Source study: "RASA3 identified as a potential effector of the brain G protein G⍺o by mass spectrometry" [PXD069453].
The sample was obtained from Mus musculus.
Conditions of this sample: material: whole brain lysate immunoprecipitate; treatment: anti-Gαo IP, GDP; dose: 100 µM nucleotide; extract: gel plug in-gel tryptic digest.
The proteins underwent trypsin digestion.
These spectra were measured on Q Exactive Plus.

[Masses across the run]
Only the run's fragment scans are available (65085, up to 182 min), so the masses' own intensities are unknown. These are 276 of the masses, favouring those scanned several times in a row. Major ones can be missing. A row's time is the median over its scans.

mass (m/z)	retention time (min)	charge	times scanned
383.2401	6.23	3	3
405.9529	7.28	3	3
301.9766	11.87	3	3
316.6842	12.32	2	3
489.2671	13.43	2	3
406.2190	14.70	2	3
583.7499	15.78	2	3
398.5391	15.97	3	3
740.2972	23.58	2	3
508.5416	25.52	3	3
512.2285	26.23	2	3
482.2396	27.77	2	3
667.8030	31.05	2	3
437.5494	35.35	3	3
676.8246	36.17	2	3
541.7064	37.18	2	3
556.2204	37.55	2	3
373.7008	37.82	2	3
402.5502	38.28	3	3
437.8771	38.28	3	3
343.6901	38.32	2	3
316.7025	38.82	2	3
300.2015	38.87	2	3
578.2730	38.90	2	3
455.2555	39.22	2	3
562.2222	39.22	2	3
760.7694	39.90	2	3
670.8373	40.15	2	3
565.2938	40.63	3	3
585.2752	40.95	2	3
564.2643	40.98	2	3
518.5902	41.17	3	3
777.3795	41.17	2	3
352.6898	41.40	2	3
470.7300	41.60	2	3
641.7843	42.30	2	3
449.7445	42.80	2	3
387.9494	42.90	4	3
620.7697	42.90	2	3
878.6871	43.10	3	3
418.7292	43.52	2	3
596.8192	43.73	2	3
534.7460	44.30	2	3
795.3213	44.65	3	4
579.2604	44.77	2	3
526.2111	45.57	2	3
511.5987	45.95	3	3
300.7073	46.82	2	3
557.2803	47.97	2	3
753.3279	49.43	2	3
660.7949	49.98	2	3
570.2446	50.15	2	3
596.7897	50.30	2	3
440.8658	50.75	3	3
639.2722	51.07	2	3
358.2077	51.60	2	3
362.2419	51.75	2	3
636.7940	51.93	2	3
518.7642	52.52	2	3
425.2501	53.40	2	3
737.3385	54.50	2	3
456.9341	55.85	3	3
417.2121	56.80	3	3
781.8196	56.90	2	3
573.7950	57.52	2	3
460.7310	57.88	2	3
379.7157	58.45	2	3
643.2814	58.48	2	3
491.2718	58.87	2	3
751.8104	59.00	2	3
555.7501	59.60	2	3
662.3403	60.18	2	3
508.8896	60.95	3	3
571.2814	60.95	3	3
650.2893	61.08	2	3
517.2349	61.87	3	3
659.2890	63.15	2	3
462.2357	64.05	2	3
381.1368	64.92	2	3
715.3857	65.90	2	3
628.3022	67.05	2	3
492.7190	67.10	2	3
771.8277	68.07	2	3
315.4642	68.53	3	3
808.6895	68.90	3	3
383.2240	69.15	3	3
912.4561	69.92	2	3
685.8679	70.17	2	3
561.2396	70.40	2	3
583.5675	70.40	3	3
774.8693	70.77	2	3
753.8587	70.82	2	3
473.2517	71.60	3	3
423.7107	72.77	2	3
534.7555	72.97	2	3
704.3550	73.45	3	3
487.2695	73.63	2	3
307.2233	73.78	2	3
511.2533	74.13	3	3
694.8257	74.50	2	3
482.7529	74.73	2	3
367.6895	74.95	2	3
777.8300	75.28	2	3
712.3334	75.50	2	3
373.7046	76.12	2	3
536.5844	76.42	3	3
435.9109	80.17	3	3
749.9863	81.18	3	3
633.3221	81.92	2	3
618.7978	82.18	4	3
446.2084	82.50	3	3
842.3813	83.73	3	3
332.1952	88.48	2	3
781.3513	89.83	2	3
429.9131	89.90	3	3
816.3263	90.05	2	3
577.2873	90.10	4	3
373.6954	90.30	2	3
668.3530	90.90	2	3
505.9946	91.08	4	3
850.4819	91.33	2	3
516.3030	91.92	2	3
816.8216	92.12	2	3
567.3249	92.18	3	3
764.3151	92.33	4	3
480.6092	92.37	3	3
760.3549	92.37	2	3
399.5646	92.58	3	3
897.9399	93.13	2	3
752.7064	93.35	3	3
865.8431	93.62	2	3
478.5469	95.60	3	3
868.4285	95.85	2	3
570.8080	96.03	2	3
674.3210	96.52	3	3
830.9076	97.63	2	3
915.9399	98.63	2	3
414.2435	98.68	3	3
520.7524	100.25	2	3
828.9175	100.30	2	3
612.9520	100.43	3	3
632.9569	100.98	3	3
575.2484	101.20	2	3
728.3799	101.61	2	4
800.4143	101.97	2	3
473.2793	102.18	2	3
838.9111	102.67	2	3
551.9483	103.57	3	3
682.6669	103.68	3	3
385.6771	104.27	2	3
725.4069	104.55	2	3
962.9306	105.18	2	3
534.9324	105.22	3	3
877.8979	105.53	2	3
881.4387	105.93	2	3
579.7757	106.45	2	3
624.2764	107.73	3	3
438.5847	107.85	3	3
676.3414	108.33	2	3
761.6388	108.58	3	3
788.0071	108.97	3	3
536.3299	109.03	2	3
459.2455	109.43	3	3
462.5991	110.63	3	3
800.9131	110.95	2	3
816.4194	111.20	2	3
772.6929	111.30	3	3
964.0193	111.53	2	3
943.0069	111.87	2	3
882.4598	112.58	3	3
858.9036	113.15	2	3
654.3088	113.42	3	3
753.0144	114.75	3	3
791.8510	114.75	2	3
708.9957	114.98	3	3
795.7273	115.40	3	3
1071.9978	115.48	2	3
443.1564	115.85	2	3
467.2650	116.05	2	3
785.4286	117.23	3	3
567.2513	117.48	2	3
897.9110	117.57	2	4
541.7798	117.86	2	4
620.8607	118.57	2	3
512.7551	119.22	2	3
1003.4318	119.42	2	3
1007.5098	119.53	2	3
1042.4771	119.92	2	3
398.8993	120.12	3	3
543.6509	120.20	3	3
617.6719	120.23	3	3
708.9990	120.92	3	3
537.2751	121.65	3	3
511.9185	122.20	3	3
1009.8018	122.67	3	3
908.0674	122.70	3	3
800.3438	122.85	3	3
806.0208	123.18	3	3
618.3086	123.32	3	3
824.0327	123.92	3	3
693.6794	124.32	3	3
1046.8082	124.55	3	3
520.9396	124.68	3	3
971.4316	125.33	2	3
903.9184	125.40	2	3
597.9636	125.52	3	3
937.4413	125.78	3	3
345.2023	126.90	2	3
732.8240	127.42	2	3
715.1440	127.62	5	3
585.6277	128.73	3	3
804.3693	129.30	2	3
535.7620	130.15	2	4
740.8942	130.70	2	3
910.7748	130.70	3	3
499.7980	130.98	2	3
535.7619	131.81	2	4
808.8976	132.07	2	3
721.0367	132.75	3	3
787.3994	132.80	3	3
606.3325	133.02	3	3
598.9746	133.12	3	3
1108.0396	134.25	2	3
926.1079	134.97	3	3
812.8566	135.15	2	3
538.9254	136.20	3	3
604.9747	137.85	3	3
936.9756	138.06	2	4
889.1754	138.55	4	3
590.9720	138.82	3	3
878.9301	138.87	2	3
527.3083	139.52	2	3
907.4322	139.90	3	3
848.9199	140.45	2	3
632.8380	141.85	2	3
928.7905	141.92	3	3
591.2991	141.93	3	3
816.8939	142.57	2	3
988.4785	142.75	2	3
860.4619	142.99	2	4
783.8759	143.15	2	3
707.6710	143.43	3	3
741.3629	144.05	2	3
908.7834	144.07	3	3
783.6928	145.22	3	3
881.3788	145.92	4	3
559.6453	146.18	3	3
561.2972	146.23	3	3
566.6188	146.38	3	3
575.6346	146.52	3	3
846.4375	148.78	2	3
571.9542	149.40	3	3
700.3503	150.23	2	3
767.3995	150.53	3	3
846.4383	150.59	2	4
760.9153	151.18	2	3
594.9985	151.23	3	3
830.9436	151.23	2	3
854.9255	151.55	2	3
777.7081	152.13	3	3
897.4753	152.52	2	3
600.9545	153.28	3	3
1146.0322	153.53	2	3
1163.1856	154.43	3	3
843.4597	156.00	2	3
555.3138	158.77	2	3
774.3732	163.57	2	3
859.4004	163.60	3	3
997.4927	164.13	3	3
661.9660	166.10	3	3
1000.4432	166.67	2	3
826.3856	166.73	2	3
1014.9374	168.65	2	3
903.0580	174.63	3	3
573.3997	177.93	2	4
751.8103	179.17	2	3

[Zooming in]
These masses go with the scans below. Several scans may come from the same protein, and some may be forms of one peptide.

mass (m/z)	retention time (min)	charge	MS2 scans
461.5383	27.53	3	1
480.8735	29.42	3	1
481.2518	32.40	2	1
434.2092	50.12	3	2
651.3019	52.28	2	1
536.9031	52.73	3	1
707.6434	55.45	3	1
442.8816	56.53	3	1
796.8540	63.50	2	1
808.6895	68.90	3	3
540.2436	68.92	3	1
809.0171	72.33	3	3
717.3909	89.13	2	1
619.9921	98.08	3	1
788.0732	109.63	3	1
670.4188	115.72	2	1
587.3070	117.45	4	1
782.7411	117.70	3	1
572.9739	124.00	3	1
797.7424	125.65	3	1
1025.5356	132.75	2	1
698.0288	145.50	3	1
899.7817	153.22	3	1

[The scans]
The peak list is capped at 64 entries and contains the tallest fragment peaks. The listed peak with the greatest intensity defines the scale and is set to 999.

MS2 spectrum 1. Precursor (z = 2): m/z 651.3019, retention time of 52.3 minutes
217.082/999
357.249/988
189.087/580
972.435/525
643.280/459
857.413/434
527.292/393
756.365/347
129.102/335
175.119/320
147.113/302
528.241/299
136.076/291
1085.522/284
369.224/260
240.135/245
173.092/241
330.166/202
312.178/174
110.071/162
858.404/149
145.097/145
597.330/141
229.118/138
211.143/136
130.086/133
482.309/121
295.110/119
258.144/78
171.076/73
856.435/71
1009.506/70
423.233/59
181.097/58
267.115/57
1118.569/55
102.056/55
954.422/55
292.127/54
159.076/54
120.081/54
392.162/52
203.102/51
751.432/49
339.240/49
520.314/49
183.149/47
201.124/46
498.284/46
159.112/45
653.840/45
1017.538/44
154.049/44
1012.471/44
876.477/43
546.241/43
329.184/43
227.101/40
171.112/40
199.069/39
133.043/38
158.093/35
Shortlist:
* SELDTIDSQ[+0.9840]HR - 95%
Source protein: Excitatory amino acid transporter 2 (Slc1a2, P43006)
Fragment annotation: 175.119 y1 | 312.178 y2 | 643.280 y5 | 756.365 y6 | 857.413 y7 | 972.435 y8 | 1085.522 y9 | 217.082 b2 | 330.166 b3 | 546.241 b5 | 158.093 y1-NH3 | 954.422 y8-H2O | 199.069 b2-H2O | 189.087 a2 | 201.124 internal LD-CO | 229.118 internal LD | 102.056 imm(E) | 110.071 imm(H)

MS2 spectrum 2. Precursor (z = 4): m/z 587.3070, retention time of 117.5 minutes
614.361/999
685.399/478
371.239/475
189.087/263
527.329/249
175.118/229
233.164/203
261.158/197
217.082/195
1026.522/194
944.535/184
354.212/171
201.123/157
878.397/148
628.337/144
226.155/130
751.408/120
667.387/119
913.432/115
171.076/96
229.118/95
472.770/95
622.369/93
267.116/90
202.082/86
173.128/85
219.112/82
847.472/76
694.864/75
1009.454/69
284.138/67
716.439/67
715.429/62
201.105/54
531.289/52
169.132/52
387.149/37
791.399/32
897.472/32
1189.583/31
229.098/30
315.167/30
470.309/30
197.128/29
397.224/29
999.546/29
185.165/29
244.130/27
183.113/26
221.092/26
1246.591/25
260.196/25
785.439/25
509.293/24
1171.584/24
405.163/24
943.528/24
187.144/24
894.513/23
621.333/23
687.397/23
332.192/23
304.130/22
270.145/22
Shortlist:
* SETSPKPWIYGTSNLASGVPVR - 99%
Source protein: Immunoglobulin kappa variable 4-53 (Igkv4-53, A0A0G2JFC6)
Fragment annotation: 175.118 y1 | 371.239 y3 | 470.309 y4 | 527.329 y5 | 614.361 y6 | 685.399 y7 | 999.546 y10 | 217.082 b2 | 405.163 b4 | 913.432 b8 | 1026.522 b9 | 1189.583 b10 | 1246.591 b11 | 354.212 y3-NH3 | 667.387 y7-H2O | 894.513 y9-H2O | 387.149 b4-H2O | 1171.584 b10-H2O | 189.087 a2 | 169.132 internal VP-CO | 197.128 internal VP | 202.082 internal SN | 221.092 internal YG | 226.155 internal PK | 244.130 internal SGV | 284.138 internal PW | 315.167 internal SNL | 397.224 internal PWI | 622.369 internal PKPWI

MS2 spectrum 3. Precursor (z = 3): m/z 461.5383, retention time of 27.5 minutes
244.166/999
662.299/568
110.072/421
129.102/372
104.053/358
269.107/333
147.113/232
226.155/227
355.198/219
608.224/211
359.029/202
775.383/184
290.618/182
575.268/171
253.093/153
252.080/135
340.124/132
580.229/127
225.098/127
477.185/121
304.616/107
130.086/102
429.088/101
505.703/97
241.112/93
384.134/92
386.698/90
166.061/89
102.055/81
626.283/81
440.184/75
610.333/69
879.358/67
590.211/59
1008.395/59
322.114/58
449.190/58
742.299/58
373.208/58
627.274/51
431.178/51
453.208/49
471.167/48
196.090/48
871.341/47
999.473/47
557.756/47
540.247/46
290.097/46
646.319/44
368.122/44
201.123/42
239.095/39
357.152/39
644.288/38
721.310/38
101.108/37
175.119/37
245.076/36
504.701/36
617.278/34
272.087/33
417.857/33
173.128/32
Shortlist:
* MHDSHLSSDEPK - 99%
Source protein: Excitatory amino acid transporter 2 (Slc1a2, P43006)
Fragment annotation: 147.113 y1 | 244.166 y2 | 373.208 y3 | 575.268 y5 | 662.299 y6 | 775.383 y7 | 999.473 y9 | 557.756 y10++ | 626.283 y11++ | 417.857 y11+++ | 269.107 b2 | 384.134 b3 | 471.167 b4 | 608.224 b5 | 304.616 b5++ | 721.310 b6 | 505.703 b9++ | 129.102 y1-H2O | 130.086 y1-NH3 | 226.155 y2-H2O | 355.198 y3-H2O | 644.288 y6-H2O | 617.278 y11-H2O++ | 590.211 b5-H2O | 241.112 a2 | 580.229 a5 | 173.128 internal LS-CO | 201.123 internal LS | 225.098 internal SH | 245.076 internal DE | 253.093 internal HD | 272.087 internal SSD-H2O | 290.097 internal SSD | 322.114 internal HDS-H2O | 340.124 internal HDS | 453.208 internal DSHL | 477.185 internal HDSH | 101.108 imm(K) | 102.055 imm(E) | 104.053 imm(M) | 110.072 imm(H)

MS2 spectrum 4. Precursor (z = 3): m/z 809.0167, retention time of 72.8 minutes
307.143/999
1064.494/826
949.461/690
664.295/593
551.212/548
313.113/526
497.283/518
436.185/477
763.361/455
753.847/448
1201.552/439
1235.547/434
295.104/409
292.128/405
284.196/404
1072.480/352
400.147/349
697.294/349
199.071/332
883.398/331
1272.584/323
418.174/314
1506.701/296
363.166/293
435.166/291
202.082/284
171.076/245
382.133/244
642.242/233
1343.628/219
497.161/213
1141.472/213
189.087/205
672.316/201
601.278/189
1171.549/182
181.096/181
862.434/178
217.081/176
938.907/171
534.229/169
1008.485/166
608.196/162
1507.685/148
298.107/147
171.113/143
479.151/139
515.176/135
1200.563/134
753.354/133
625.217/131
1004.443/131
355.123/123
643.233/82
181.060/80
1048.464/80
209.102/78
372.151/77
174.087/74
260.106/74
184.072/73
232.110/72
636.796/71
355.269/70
Shortlist:
* ESNSNQC[+57.0215]VYAAHN[+0.9840]SVVIDEC[+57.0215]K - 99%
Source protein: Excitatory amino acid transporter 2 (Slc1a2, P43006)
Fragment annotation: 307.143 y2 | 436.185 y3 | 551.212 y4 | 664.295 y5 | 763.361 y6 | 862.434 y7 | 949.461 y8 | 1064.494 y9 | 1201.552 y10 | 601.278 y10++ | 1272.584 y11 | 636.796 y11++ | 1343.628 y12 | 672.316 y12++ | 1506.701 y13 | 753.847 y13++ | 883.398 y15++ | 1004.443 y17++ | 217.081 b2 | 418.174 y3-H2O | 938.907 y16-NH3++ | 199.071 b2-H2O | 313.113 b3-H2O | 400.147 b4-H2O | 515.176 b5-NH3 | 642.242 b6-H2O | 643.233 b6-NH3 | 189.087 a2 | 174.087 internal SN-CO | 184.072 internal SN-H2O | 202.082 internal SN | 209.102 internal AH | 232.110 internal C[+57.0215]V-CO | 260.106 internal C[+57.0215]V

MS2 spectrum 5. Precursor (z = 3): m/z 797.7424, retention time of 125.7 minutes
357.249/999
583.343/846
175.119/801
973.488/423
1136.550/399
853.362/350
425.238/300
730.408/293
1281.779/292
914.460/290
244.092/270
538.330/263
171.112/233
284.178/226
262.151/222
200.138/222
Shortlist:
* NALKQETEVELYNEFPEPIK - 90%
Source protein: Ras-related protein Rab-7a (Rab7a, P51150)
Fragment annotation: 357.249 y3 | 583.343 y5 | 730.408 y6 | 973.488 y8 | 1136.550 y9 | 914.460 b8 | 244.092 internal NE

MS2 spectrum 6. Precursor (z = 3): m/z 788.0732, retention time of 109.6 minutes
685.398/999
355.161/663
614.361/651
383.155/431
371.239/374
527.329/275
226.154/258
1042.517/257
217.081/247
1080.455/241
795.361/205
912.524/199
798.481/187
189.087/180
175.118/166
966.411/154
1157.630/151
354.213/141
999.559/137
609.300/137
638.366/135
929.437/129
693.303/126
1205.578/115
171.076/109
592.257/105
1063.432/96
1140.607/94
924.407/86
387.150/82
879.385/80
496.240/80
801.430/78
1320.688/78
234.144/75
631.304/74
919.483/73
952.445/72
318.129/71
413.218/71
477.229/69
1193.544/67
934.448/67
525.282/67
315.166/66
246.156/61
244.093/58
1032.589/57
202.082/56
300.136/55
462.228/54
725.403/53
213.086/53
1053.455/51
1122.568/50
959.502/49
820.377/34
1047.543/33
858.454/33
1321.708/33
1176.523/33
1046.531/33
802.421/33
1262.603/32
Relative to scan 2, this peptide measures about 16.00 Da heavier. Recurring here: that scan's b2, y1, y3, y5, y6, y7 and y10. Shifted by that mass: that scan's b8 to 929.437, b9 to 1042.517, b10 to 1205.578, b11 to 1262.603.
Shortlist:
* SETSPKPW[+15.9949]IYGTSNLASGVPVR - 55%
* SETSPKP[+15.9949]WIYGTSNLASGVPVR - 10%
* SETSP[+15.9949]KPWIYGTSNLASGVPVR - 10%
* other - 25%
Source protein: Immunoglobulin kappa variable 4-53 (Igkv4-53, A0A0G2JFC6), if the peptide is right
Fragment annotation for the first candidate: 175.118 y1 | 371.239 y3 | 527.329 y5 | 614.361 y6 | 685.398 y7 | 798.481 y8 | 912.524 y9 | 999.559 y10 | 1157.630 y12 | 1320.688 y13 | 217.081 b2 | 318.129 b3 | 929.437 b8 | 1042.517 b9 | 1205.578 b10 | 1262.603 b11 | 354.213 y3-NH3 | 1140.607 y12-NH3 | 387.150 b4-H2O | 189.087 a2 | 202.082 internal SN | 226.154 internal PK | 300.136 internal PW[+15.9949] | 315.166 internal SNL | 413.218 internal PW[+15.9949]I | 525.282 internal PKPW[+15.9949] | 638.366 internal PKPW[+15.9949]I | 801.430 internal PKPW[+15.9949]IY

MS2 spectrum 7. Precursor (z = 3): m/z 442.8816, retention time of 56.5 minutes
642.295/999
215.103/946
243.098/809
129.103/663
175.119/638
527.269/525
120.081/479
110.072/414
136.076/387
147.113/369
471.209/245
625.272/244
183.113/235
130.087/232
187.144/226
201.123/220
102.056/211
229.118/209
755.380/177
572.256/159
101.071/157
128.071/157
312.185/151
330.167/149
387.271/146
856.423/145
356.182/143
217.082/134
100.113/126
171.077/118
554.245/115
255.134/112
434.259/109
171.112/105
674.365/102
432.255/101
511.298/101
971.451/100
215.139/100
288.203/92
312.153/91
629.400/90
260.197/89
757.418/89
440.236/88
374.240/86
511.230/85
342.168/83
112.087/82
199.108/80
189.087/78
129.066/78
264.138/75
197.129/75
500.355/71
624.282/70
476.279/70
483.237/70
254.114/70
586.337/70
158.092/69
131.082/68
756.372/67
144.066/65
Shortlist:
* [+26.0157]-SELDTIDSQHR - 85%
* other - 15%
Source protein: Excitatory amino acid transporter 2 (Slc1a2, P43006)
Fragment annotation: 175.119 y1 | 440.236 y3 | 527.269 y4 | 264.138 y4++ | 642.295 y5 | 755.380 y6 | 856.423 y7 | 971.451 y8 | 243.098 b2 | 356.182 b3 | 471.209 b4 | 572.256 b5 | 158.092 y1-NH3 | 255.134 y4-H2O++ | 624.282 y5-H2O | 625.272 y5-NH3 | 554.245 b5-H2O | 215.103 a2 | 187.144 internal TI-CO | 189.087 internal DT-CO | 197.129 internal TI-H2O | 201.123 internal LD-CO | 215.139 internal TI | 217.082 internal DT | 229.118 internal LD | 312.153 internal LDT-H2O | 330.167 internal LDT | 101.071 imm(Q) | 102.056 imm(E) | 110.072 imm(H) | 112.087 imm(R-NH3)

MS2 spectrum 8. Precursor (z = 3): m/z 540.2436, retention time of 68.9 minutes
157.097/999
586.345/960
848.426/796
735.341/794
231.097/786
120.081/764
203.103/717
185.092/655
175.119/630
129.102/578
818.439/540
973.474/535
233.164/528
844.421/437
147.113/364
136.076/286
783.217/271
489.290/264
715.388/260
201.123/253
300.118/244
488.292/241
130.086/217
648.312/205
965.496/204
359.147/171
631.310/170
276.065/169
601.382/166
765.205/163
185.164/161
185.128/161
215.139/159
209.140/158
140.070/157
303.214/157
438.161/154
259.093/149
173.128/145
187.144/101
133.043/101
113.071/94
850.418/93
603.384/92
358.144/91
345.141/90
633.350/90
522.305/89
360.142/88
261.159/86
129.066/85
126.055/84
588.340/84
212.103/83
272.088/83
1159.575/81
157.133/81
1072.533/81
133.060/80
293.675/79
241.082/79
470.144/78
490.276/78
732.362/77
Shortlist:
* [+26.0157]-SADC[+57.0215]SVEEEPWKR - 80%
* other - 20%
Source protein: Excitatory amino acid transporter 2 (Slc1a2, P43006), if the peptide is right
Fragment annotation: 175.119 y1 | 303.214 y2 | 489.290 y3 | 586.345 y4 | 293.675 y4++ | 715.388 y5 | 844.421 y6 | 973.474 y7 | 1072.533 y8 | 1159.575 y9 | 185.092 b2 | 300.118 b3 | 157.097 a2 | 133.043 imm(C(cam))

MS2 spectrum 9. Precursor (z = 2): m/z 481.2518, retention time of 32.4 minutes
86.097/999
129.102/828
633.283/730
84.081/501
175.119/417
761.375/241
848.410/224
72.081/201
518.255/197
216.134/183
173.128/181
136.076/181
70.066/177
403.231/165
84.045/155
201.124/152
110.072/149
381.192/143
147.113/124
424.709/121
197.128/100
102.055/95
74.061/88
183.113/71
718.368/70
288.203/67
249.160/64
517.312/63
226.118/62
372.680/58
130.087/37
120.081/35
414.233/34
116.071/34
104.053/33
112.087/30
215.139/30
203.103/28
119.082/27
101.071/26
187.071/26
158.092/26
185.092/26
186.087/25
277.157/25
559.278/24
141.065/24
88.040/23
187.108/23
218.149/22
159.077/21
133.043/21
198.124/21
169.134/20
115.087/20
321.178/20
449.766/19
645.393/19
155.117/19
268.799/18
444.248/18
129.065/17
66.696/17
Shortlist:
* LSKDDIDR - 99%
Source protein: Heat shock-related 70 kDa protein 2 (Hspa2, P17156)
Fragment annotation: 175.119 y1 | 403.231 y3 | 518.255 y4 | 633.283 y5 | 761.375 y6 | 381.192 y6++ | 848.410 y7 | 424.709 y7++ | 201.124 b2 | 444.248 b4 | 559.278 b5 | 158.092 y1-NH3 | 372.680 y6-NH3++ | 183.113 b2-H2O | 173.128 a2 | 198.124 internal SK-H2O | 216.134 internal SK | 84.081 imm(K-NH3) | 86.097 imm(L/I) | 88.040 imm(D) | 112.087 imm(R-NH3)

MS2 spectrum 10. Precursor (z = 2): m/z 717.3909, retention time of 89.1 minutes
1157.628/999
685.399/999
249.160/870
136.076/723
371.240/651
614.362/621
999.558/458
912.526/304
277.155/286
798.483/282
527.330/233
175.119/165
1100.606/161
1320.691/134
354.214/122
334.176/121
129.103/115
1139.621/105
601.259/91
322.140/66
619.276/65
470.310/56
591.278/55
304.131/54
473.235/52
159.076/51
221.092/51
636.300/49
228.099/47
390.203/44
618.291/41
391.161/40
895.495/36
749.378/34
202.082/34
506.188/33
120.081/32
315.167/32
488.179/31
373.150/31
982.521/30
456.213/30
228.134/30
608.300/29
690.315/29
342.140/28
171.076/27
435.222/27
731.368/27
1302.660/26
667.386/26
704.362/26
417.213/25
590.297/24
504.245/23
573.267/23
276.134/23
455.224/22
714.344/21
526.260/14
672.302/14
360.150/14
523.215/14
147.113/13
Against scan 2, the neutral mass is about 912.43 Da lighter. Recurring here: scan 2's y1, y3, y4, y5, y6, y7 and y10. Moved by the same mass: scan 2's b10 to 277.155 (b2 here).
Shortlist:
* IYGTSNLASGVPVR - 99%
Source protein: Immunoglobulin kappa variable 4-53 (Igkv4-53, A0A0G2JFC6)
Fragment annotation: 175.119 y1 | 371.240 y3 | 470.310 y4 | 527.330 y5 | 614.362 y6 | 685.399 y7 | 798.483 y8 | 912.526 y9 | 999.558 y10 | 1100.606 y11 | 1157.628 y12 | 1320.691 y13 | 277.155 b2 | 334.176 b3 | 435.222 b4 | 636.300 b6 | 749.378 b7 | 354.214 y3-NH3 | 667.386 y7-H2O | 895.495 y9-NH3 | 1139.621 y12-H2O | 417.213 b4-H2O | 504.245 b5-H2O | 618.291 b6-H2O | 619.276 b6-NH3 | 731.368 b7-H2O | 249.160 a2 | 608.300 a6 | 159.076 internal GT | 202.082 internal SN | 221.092 internal YG | 228.134 internal NL | 304.131 internal YGT-H2O | 315.167 internal SNL | 322.140 internal YGT | 360.150 internal GTSN | 136.076 imm(Y)

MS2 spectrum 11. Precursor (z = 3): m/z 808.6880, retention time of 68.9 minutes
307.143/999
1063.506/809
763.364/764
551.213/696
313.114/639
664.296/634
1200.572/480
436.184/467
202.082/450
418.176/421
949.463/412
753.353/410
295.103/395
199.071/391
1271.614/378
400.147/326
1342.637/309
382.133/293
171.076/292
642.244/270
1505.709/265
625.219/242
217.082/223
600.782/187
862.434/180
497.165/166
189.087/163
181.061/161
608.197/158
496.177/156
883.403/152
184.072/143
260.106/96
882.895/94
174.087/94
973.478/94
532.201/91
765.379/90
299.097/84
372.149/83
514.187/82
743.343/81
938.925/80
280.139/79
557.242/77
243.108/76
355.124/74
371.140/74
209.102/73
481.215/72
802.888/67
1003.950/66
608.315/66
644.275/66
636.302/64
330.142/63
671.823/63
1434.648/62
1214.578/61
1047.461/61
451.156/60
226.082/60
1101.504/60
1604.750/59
Relative to scan 4, this peptide measures about 0.99 Da lighter. Shared peaks include that scan's b2, y2, y3, y4, y5, y6, y7 and y8. Shifted by that mass, divided by the ion's charge: that scan's y9 to 1063.506, y10 to 1200.572, y10++ to 600.782, y11 to 1271.614, y11++ to 636.302.
Shortlist:
* ESNSNQC[+57.0215]VYAAHNSVVIDEC[+57.0215]K - 99%
Source protein: Excitatory amino acid transporter 2 (Slc1a2, P43006)
Fragment annotation: 307.143 y2 | 436.184 y3 | 551.213 y4 | 664.296 y5 | 763.364 y6 | 862.434 y7 | 949.463 y8 | 1063.506 y9 | 1200.572 y10 | 600.782 y10++ | 1271.614 y11 | 636.302 y11++ | 1342.637 y12 | 671.823 y12++ | 1505.709 y13 | 753.353 y13++ | 1604.750 y14 | 802.888 y14++ | 882.895 y15++ | 1003.950 y17++ | 1047.461 y18++ | 217.082 b2 | 532.201 b5 | 418.176 y3-H2O | 199.071 b2-H2O | 313.114 b3-H2O | 400.147 b4-H2O | 514.187 b5-H2O | 642.244 b6-H2O | 189.087 a2 | 174.087 internal SN-CO | 184.072 internal SN-H2O | 202.082 internal SN | 209.102 internal AH | 243.108 internal NQ | 260.106 internal C[+57.0215]V | 280.139 internal AAH | 330.142 internal SNQ | 883.403 y15++ isotope

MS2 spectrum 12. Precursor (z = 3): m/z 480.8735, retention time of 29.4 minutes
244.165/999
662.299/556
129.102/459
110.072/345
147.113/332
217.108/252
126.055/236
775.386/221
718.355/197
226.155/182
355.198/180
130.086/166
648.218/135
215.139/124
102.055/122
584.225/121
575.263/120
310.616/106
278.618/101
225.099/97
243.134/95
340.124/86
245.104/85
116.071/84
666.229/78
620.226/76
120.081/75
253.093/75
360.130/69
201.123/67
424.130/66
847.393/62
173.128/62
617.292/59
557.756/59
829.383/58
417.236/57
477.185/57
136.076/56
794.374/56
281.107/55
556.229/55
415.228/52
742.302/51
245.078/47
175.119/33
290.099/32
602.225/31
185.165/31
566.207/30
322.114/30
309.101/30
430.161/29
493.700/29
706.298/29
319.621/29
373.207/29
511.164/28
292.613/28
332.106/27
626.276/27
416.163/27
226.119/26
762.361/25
Compared with scan 3, the neutral mass is about 58.01 Da heavier. Recurring here: that scan's y1, y2, y3, y5, y6, y7, y10++ and y11++. Shifted by that mass: that scan's b5 to 666.229.
Shortlist:
* [+42.0106]-M[+15.9949]HDSHLSSDEPK - 90%
Source protein: Excitatory amino acid transporter 2 (Slc1a2, P43006)
Fragment annotation: 147.113 y1 | 244.165 y2 | 373.207 y3 | 575.263 y5 | 662.299 y6 | 775.386 y7 | 557.756 y10++ | 626.276 y11++ | 666.229 b5 | 477.185 b8++ | 129.102 y1-H2O | 130.086 y1-NH3 | 226.155 y2-H2O | 355.198 y3-H2O | 309.101 b2-H2O | 424.130 b3-H2O | 511.164 b4-H2O | 648.218 b5-H2O | 173.128 internal LS-CO | 201.123 internal LS | 225.099 internal SH | 245.078 internal DE | 253.093 internal HD | 290.099 internal SSD | 322.114 internal HDS-H2O | 332.106 internal SDE | 340.124 internal HDS | 102.055 imm(E) | 110.072 imm(H)

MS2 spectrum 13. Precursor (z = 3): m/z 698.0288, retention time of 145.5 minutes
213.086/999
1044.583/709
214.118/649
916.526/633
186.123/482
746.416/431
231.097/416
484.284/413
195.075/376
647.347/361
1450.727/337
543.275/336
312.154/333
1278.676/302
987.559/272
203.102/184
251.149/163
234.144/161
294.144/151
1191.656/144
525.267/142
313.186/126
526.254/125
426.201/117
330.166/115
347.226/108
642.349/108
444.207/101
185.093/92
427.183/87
Shortlist:
* [+42.0106]-TSVNVVGDSFGAGIVYHLSK - 80%
* other - 20%
Source protein: Excitatory amino acid transporter 2 (Slc1a2, P43006), if the peptide is right
Fragment annotation: 234.144 y2 | 347.226 y3 | 484.284 y4 | 647.347 y5 | 746.416 y6 | 916.526 y8 | 987.559 y9 | 1044.583 y10 | 1191.656 y11 | 1278.676 y12 | 1450.727 y14 | 231.097 b2 | 330.166 b3 | 444.207 b4 | 543.275 b5 | 642.349 b6 | 213.086 b2-H2O | 312.154 b3-H2O | 426.201 b4-H2O | 427.183 b4-NH3 | 525.267 b5-H2O | 526.254 b5-NH3 | 203.102 a2 | 186.123 internal VN-CO | 214.118 internal VN | 251.149 internal HL | 313.186 internal VNV

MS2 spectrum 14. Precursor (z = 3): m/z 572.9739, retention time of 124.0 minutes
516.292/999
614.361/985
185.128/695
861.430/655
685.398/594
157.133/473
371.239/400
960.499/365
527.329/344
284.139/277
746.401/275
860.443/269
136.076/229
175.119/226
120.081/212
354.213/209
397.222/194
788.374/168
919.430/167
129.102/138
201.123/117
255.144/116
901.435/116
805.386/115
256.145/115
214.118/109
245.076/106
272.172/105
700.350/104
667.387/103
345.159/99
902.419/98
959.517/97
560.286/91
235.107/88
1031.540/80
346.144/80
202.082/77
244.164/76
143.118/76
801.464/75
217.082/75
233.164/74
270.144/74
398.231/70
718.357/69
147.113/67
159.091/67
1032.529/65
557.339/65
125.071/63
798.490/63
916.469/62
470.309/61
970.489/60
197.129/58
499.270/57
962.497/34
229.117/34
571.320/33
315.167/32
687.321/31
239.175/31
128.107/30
Relative to scan 10, this peptide measures about 283.13 Da heavier. Shared peaks include scan 10's y1, y3, y4, y5, y6, y7 and y8. Moved by the same mass: scan 10's b2 to 560.286 (b4 here), b4 to 718.357 (b6 here), b6 to 919.430 (b8 here).
Shortlist:
* PWIYGTSNLASGVPVR - 99%
Source protein: Immunoglobulin kappa variable 4-53 (Igkv4-53, A0A0G2JFC6)
Fragment annotation: 175.119 y1 | 371.239 y3 | 470.309 y4 | 527.329 y5 | 614.361 y6 | 685.398 y7 | 798.490 y8 | 284.139 b2 | 397.222 b3 | 560.286 b4 | 718.357 b6 | 805.386 b7 | 919.430 b8 | 354.213 y3-NH3 | 667.387 y7-H2O | 700.350 b6-H2O | 256.145 a2 | 157.133 internal LA-CO | 185.128 internal LA | 197.129 internal VP | 202.082 internal SN | 315.167 internal SNL | 136.076 imm(Y) | 159.091 imm(W)

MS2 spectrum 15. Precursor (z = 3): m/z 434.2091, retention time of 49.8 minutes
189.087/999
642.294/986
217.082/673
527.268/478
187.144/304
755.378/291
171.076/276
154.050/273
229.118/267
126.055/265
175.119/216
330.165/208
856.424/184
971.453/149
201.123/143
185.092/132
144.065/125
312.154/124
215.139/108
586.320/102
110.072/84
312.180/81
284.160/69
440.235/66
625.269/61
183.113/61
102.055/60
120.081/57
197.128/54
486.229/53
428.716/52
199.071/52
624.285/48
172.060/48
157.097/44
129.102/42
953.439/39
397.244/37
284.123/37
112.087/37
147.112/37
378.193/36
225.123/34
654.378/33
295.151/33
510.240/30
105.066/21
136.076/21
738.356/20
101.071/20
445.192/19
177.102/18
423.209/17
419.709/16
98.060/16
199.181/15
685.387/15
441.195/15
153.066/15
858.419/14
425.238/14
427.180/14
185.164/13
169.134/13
Against scan 1, this peptide measures about 0.98 Da lighter. Recurring here: that scan's b2, b3, y1 and y2. Shifted by that mass: that scan's y5 to 642.294, y6 to 755.378, y7 to 856.424, y8 to 971.453.
Shortlist:
* SELDTIDSQHR - 99%
Source protein: Excitatory amino acid transporter 2 (Slc1a2, P43006)
Fragment annotation: 175.119 y1 | 312.180 y2 | 440.235 y3 | 527.268 y4 | 642.294 y5 | 755.378 y6 | 378.193 y6++ | 856.424 y7 | 428.716 y7++ | 971.453 y8 | 486.229 y8++ | 217.082 b2 | 330.165 b3 | 445.192 b4 | 295.151 y2-NH3 | 423.209 y3-NH3 | 510.240 y4-NH3 | 624.285 y5-H2O | 625.269 y5-NH3 | 738.356 y6-NH3 | 419.709 y7-H2O++ | 953.439 y8-H2O | 199.071 b2-H2O | 312.154 b3-H2O | 427.180 b4-H2O | 189.087 a2 | 187.144 internal TI-CO | 197.128 internal TI-H2O | 201.123 internal LD-CO | 215.139 internal TI | 229.118 internal LD | 101.071 imm(Q) | 102.055 imm(E) | 110.072 imm(H) | 112.087 imm(R-NH3)

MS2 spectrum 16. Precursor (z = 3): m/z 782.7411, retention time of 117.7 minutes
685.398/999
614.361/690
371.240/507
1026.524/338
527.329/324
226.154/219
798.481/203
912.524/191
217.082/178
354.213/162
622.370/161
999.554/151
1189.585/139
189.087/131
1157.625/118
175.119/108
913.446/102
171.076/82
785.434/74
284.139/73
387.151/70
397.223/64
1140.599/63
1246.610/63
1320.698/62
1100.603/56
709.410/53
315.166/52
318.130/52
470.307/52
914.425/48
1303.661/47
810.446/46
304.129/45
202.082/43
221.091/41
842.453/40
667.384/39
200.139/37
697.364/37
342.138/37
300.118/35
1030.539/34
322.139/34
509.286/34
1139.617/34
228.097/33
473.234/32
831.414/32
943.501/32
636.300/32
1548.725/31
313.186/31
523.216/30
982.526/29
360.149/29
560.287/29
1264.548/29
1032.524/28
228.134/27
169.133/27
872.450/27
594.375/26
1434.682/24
The same neutral mass as scan 2, in a different charge state and at about the same time. The peaks in common include that scan's b11, y1, y3, y4, y5, y6, y7 and y10.
Shortlist:
* SETSPKPWIYGTSNLASGVPVR - 99%
Source protein: Immunoglobulin kappa variable 4-53 (Igkv4-53, A0A0G2JFC6)
Fragment annotation: 175.119 y1 | 371.240 y3 | 470.307 y4 | 527.329 y5 | 614.361 y6 | 685.398 y7 | 798.481 y8 | 912.524 y9 | 999.554 y10 | 1100.603 y11 | 1157.625 y12 | 1320.698 y13 | 217.082 b2 | 318.130 b3 | 913.446 b8 | 1026.524 b9 | 1189.585 b10 | 1246.610 b11 | 1434.682 b13 | 1548.725 b14 | 831.414 b15++ | 354.213 y3-NH3 | 667.384 y7-H2O | 982.526 y10-NH3 | 1139.617 y12-H2O | 1140.599 y12-NH3 | 1303.661 y13-NH3 | 300.118 b3-H2O | 387.151 b4-H2O | 189.087 a2 | 200.139 internal NL-CO | 202.082 internal SN | 221.091 internal YG | 226.154 internal PK | 228.134 internal NL | 284.139 internal PW | 304.129 internal YGT-H2O | 313.186 internal SPK | 315.166 internal SNL | 322.139 internal YGT | 360.149 internal GTSN | 397.223 internal PWI | 509.286 internal PKPW | 560.287 internal PWIY | 622.370 internal PKPWI | 785.434 internal PKPWIY

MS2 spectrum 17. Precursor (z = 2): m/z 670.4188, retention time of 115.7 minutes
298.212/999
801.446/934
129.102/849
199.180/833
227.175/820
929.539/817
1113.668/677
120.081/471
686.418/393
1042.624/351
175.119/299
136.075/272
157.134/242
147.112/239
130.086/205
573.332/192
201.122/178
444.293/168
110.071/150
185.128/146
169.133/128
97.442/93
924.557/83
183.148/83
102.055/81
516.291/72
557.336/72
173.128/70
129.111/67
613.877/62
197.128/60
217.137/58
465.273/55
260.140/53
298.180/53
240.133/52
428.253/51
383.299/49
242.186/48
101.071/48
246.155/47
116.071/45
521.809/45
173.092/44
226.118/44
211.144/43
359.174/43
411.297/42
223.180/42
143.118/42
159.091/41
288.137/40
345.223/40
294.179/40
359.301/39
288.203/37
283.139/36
Shortlist:
* IIAIKDLEVVAR - 99%
Source protein: Excitatory amino acid transporter 2 (Slc1a2, P43006)
Fragment annotation: 175.119 y1 | 246.155 y2 | 345.223 y3 | 444.293 y4 | 573.332 y5 | 686.418 y6 | 801.446 y7 | 929.539 y8 | 465.273 y8++ | 1042.624 y9 | 1113.668 y10 | 557.336 y10++ | 613.877 y11++ | 227.175 b2 | 298.212 b3 | 411.297 b4 | 199.180 a2 | 383.299 a4 | 157.134 internal IA-CO | 185.128 internal IA | 242.186 internal IK | 428.253 internal AIKD | 102.055 imm(E)

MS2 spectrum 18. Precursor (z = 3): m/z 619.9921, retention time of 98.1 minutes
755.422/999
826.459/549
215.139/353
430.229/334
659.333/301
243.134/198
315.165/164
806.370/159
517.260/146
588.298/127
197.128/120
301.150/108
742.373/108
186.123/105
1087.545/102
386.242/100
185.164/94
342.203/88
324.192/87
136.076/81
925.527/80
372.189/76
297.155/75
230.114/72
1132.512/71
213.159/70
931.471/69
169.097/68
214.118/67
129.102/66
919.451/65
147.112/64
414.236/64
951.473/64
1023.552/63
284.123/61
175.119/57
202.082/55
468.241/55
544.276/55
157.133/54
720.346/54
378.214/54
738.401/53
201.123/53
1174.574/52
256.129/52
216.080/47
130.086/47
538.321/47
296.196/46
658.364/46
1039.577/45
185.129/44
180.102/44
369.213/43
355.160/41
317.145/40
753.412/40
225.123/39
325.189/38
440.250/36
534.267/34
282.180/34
Shortlist:
* EIVLTQSPALM[+15.9949]AASPGEK - 99%
Source protein: Immunoglobulin kappa variable 4-53 (Igkv4-53, A0A0G2JFC6)
Fragment annotation: 147.112 y1 | 430.229 y4 | 517.260 y5 | 588.298 y6 | 659.333 y7 | 806.370 y8 | 919.451 y9 | 1087.545 y11 | 544.276 y11++ | 1174.574 y12 | 243.134 b2 | 342.203 b3 | 129.102 y1-H2O | 130.086 y1-NH3 | 315.165 y3-H2O | 742.373 y8-CH4SO | 1023.552 y11-CH4SO | 225.123 b2-H2O | 324.192 b3-H2O | 538.321 b5-H2O | 753.412 b7-H2O | 215.139 a2 | 230.114 internal AAS | 256.129 internal SPA | 282.180 internal PAL | 284.123 internal PGE | 317.145 internal TQS | 369.213 internal SPAL
Further peaks fit a co-eluting peptide: LSNVAPPC[+57.0215]ILR (2+, m/z 620.35): 175.119 y1 | 201.123 b2 | 414.236 b4 | 755.422 y6 | 826.459 y7 | 925.527 y8

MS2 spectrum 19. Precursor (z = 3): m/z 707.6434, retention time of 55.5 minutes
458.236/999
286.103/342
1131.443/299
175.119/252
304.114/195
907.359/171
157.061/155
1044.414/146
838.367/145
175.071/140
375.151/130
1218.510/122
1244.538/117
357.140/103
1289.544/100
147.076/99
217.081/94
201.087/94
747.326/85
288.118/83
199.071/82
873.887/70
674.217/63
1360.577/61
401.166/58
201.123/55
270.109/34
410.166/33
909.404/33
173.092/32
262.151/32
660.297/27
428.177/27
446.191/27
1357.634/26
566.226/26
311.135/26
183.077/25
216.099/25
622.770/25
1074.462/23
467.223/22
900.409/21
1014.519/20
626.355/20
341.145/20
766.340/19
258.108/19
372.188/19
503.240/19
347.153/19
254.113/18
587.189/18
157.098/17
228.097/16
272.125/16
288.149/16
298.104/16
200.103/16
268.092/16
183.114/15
Shortlist:
* SSEAAGSSSLISHC[+57.0215]SSDPADR - 99%
Source protein: TBC1 domain family member 24 (Tbc1d24, Q3UUG6)
Fragment annotation: 175.119 y1 | 458.236 y4 | 660.297 y6 | 747.326 y7 | 907.359 y8 | 1044.414 y9 | 1131.443 y10 | 566.226 y10++ | 1244.538 y11 | 622.770 y11++ | 1357.634 y12 | 766.340 y14++ | 838.367 y16++ | 873.887 y17++ | 909.404 y18++ | 175.071 b2 | 304.114 b3 | 375.151 b4 | 446.191 b5 | 900.409 y18-H2O++ | 157.061 b2-H2O | 286.103 b3-H2O | 357.140 b4-H2O | 428.177 b5-H2O | 147.076 a2 | 347.153 a4 | 173.092 internal EA-CO | 183.077 internal EA-H2O | 183.114 internal SL-H2O | 199.071 internal SE-H2O | 200.103 internal AAG | 201.087 internal EA | 201.123 internal SL | 216.099 internal AGS | 217.081 internal SE | 254.113 internal EAA-H2O | 270.109 internal SEA-H2O | 272.125 internal EAA | 288.118 internal SEA

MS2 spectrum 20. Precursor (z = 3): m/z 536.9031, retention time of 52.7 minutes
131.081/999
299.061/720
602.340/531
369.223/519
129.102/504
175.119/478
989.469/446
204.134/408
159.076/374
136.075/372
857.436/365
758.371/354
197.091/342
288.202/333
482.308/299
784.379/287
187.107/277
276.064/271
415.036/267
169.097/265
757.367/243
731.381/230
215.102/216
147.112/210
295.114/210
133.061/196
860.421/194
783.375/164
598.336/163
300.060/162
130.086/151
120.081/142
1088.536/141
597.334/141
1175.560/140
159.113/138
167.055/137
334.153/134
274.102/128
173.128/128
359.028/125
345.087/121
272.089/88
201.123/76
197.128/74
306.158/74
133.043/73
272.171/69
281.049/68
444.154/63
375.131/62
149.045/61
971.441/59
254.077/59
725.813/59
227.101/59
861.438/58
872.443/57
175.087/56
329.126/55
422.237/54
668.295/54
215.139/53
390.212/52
Shortlist:
* SADC[+57.0215]SVEEEPW[+15.9949]KR - 60%
* SADC[+57.0215]SVEEEP[+15.9949]WKR - 10%
* other - 30%
Source protein: Excitatory amino acid transporter 2 (Slc1a2, P43006), if the peptide is right
Fragment annotation for the first candidate: 175.119 y1 | 602.340 y4 | 731.381 y5 | 860.421 y6 | 989.469 y7 | 1088.536 y8 | 1175.560 y9 | 668.295 y10++ | 725.813 y11++ | 159.076 b2 | 274.102 b3 | 971.441 y7-H2O | 131.081 a2 | 133.043 imm(C(cam))

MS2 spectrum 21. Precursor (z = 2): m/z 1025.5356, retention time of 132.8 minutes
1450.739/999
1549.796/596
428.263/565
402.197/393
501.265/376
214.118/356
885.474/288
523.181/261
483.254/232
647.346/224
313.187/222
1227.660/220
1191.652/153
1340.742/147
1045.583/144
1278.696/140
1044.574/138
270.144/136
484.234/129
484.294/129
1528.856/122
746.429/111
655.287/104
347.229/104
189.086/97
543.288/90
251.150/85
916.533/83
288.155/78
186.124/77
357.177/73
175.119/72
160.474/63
Shortlist:
* TSVNVVGDSFGAGIVYHLSK - 99%
Source protein: Excitatory amino acid transporter 2 (Slc1a2, P43006)
Fragment annotation: 347.229 y3 | 484.294 y4 | 647.346 y5 | 746.429 y6 | 916.533 y8 | 1044.574 y10 | 1191.652 y11 | 1278.696 y12 | 1450.739 y14 | 1549.796 y15 | 189.086 b2 | 288.155 b3 | 402.197 b4 | 501.265 b5 | 270.144 b3-H2O | 483.254 b5-H2O | 484.234 b5-NH3 | 186.124 internal VN-CO | 214.118 internal VN | 251.150 internal HL | 313.187 internal VNV | 1045.583 y10 isotope

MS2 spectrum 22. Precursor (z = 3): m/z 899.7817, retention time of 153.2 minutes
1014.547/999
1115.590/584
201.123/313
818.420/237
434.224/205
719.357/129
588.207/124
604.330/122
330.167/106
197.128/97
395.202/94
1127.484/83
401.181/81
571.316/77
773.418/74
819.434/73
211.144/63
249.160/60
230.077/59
Shortlist:
* SLEPC[+57.0215]DNTPIIDNITPVVDGISAEK - 90%
Source protein: Kinesin heavy chain isoform 5C (Kif5c, P28738)
Fragment annotation: 434.224 y4 | 604.330 y6 | 719.357 y7 | 818.420 y8 | 1014.547 y10 | 1115.590 y11 | 201.123 b2 | 330.167 b3 | 1127.484 b10 | 197.128 internal PV | 211.144 internal PI | 230.077 internal DN | 588.207 internal PC[+57.0215]DNT

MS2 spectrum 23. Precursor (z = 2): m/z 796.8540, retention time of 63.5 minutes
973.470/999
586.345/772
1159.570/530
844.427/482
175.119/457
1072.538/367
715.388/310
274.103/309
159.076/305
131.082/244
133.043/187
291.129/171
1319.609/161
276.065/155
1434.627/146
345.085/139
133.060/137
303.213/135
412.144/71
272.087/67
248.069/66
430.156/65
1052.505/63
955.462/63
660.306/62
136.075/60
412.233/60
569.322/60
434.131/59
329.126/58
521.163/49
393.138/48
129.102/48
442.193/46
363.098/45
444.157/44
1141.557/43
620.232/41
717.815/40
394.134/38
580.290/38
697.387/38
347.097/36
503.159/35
Shortlist:
* SADC[+57.0215]SVEEEPWKR - 99%
Source protein: Excitatory amino acid transporter 2 (Slc1a2, P43006)
Fragment annotation: 175.119 y1 | 303.213 y2 | 586.345 y4 | 715.388 y5 | 844.427 y6 | 973.470 y7 | 1072.538 y8 | 1159.570 y9 | 580.290 y9++ | 1319.609 y10 | 660.306 y10++ | 1434.627 y11 | 717.815 y11++ | 159.076 b2 | 274.103 b3 | 434.131 b4 | 521.163 b5 | 620.232 b6 | 569.322 y4-NH3 | 955.462 y7-H2O | 1141.557 y9-H2O | 503.159 b5-H2O | 131.082 a2 | 248.069 internal C[+57.0215]S | 276.065 internal DC[+57.0215] | 345.085 internal DC[+57.0215]S-H2O | 363.098 internal DC[+57.0215]S | 412.233 internal PWK | 133.043 imm(C(cam))

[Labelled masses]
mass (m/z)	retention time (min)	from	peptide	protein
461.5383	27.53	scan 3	MHDSHLSSDEPK	Slc1a2
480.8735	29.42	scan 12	[+42.0106]-M[+15.9949]HDSHLSSDEPK	Slc1a2
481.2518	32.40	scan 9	LSKDDIDR	Hspa2
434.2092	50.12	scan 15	SELDTIDSQHR	Slc1a2
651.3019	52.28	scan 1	SELDTIDSQ[+0.9840]HR	Slc1a2
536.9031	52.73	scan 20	SADC[+57.0215]SVEEEPW[+15.9949]KR (uncertain)	Slc1a2, if the peptide is right
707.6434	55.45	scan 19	SSEAAGSSSLISHC[+57.0215]SSDPADR	Tbc1d24
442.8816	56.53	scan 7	[+26.0157]-SELDTIDSQHR	Slc1a2
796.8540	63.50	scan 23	SADC[+57.0215]SVEEEPWKR	Slc1a2
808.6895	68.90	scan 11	ESNSNQC[+57.0215]VYAAHNSVVIDEC[+57.0215]K	Slc1a2
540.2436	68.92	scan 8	[+26.0157]-SADC[+57.0215]SVEEEPWKR (uncertain)	Slc1a2, if the peptide is right
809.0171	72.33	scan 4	ESNSNQC[+57.0215]VYAAHN[+0.9840]SVVIDEC[+57.0215]K	Slc1a2
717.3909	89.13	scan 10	IYGTSNLASGVPVR	Igkv4-53
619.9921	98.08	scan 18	EIVLTQSPALM[+15.9949]AASPGEK	Igkv4-53
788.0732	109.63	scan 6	SETSPKPW[+15.9949]IYGTSNLASGVPVR (uncertain)	Igkv4-53, if the peptide is right
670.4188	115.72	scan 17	IIAIKDLEVVAR	Slc1a2
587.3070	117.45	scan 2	SETSPKPWIYGTSNLASGVPVR	Igkv4-53
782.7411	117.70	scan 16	SETSPKPWIYGTSNLASGVPVR	Igkv4-53
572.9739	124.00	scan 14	PWIYGTSNLASGVPVR	Igkv4-53
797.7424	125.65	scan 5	NALKQETEVELYNEFPEPIK	Rab7a
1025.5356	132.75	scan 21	TSVNVVGDSFGAGIVYHLSK	Slc1a2
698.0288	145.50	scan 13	[+42.0106]-TSVNVVGDSFGAGIVYHLSK (uncertain)	Slc1a2, if the peptide is right
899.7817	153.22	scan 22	SLEPC[+57.0215]DNTPIIDNITPVVDGISAEK	Kif5c

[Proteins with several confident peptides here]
- Scans 1, 3, 4, 7, 11, 12, 15, 17, 21 and 23: 6 peptides of Excitatory amino acid transporter 2 (Slc1a2, P43006). These scans cover residues 18-29, 299-310, 478-508, 529-549 and 558-570 of its 572 residues. Scans 8, 13 and 20 may belong here too.
- Scans 2, 10, 14, 16 and 18: 4 peptides of Immunoglobulin kappa variable 4-53 (Igkv4-53, A0A0G2JFC6). These scans cover residues 23-40 and 63-84 of its 119 residues. Scan 6 may belong here too.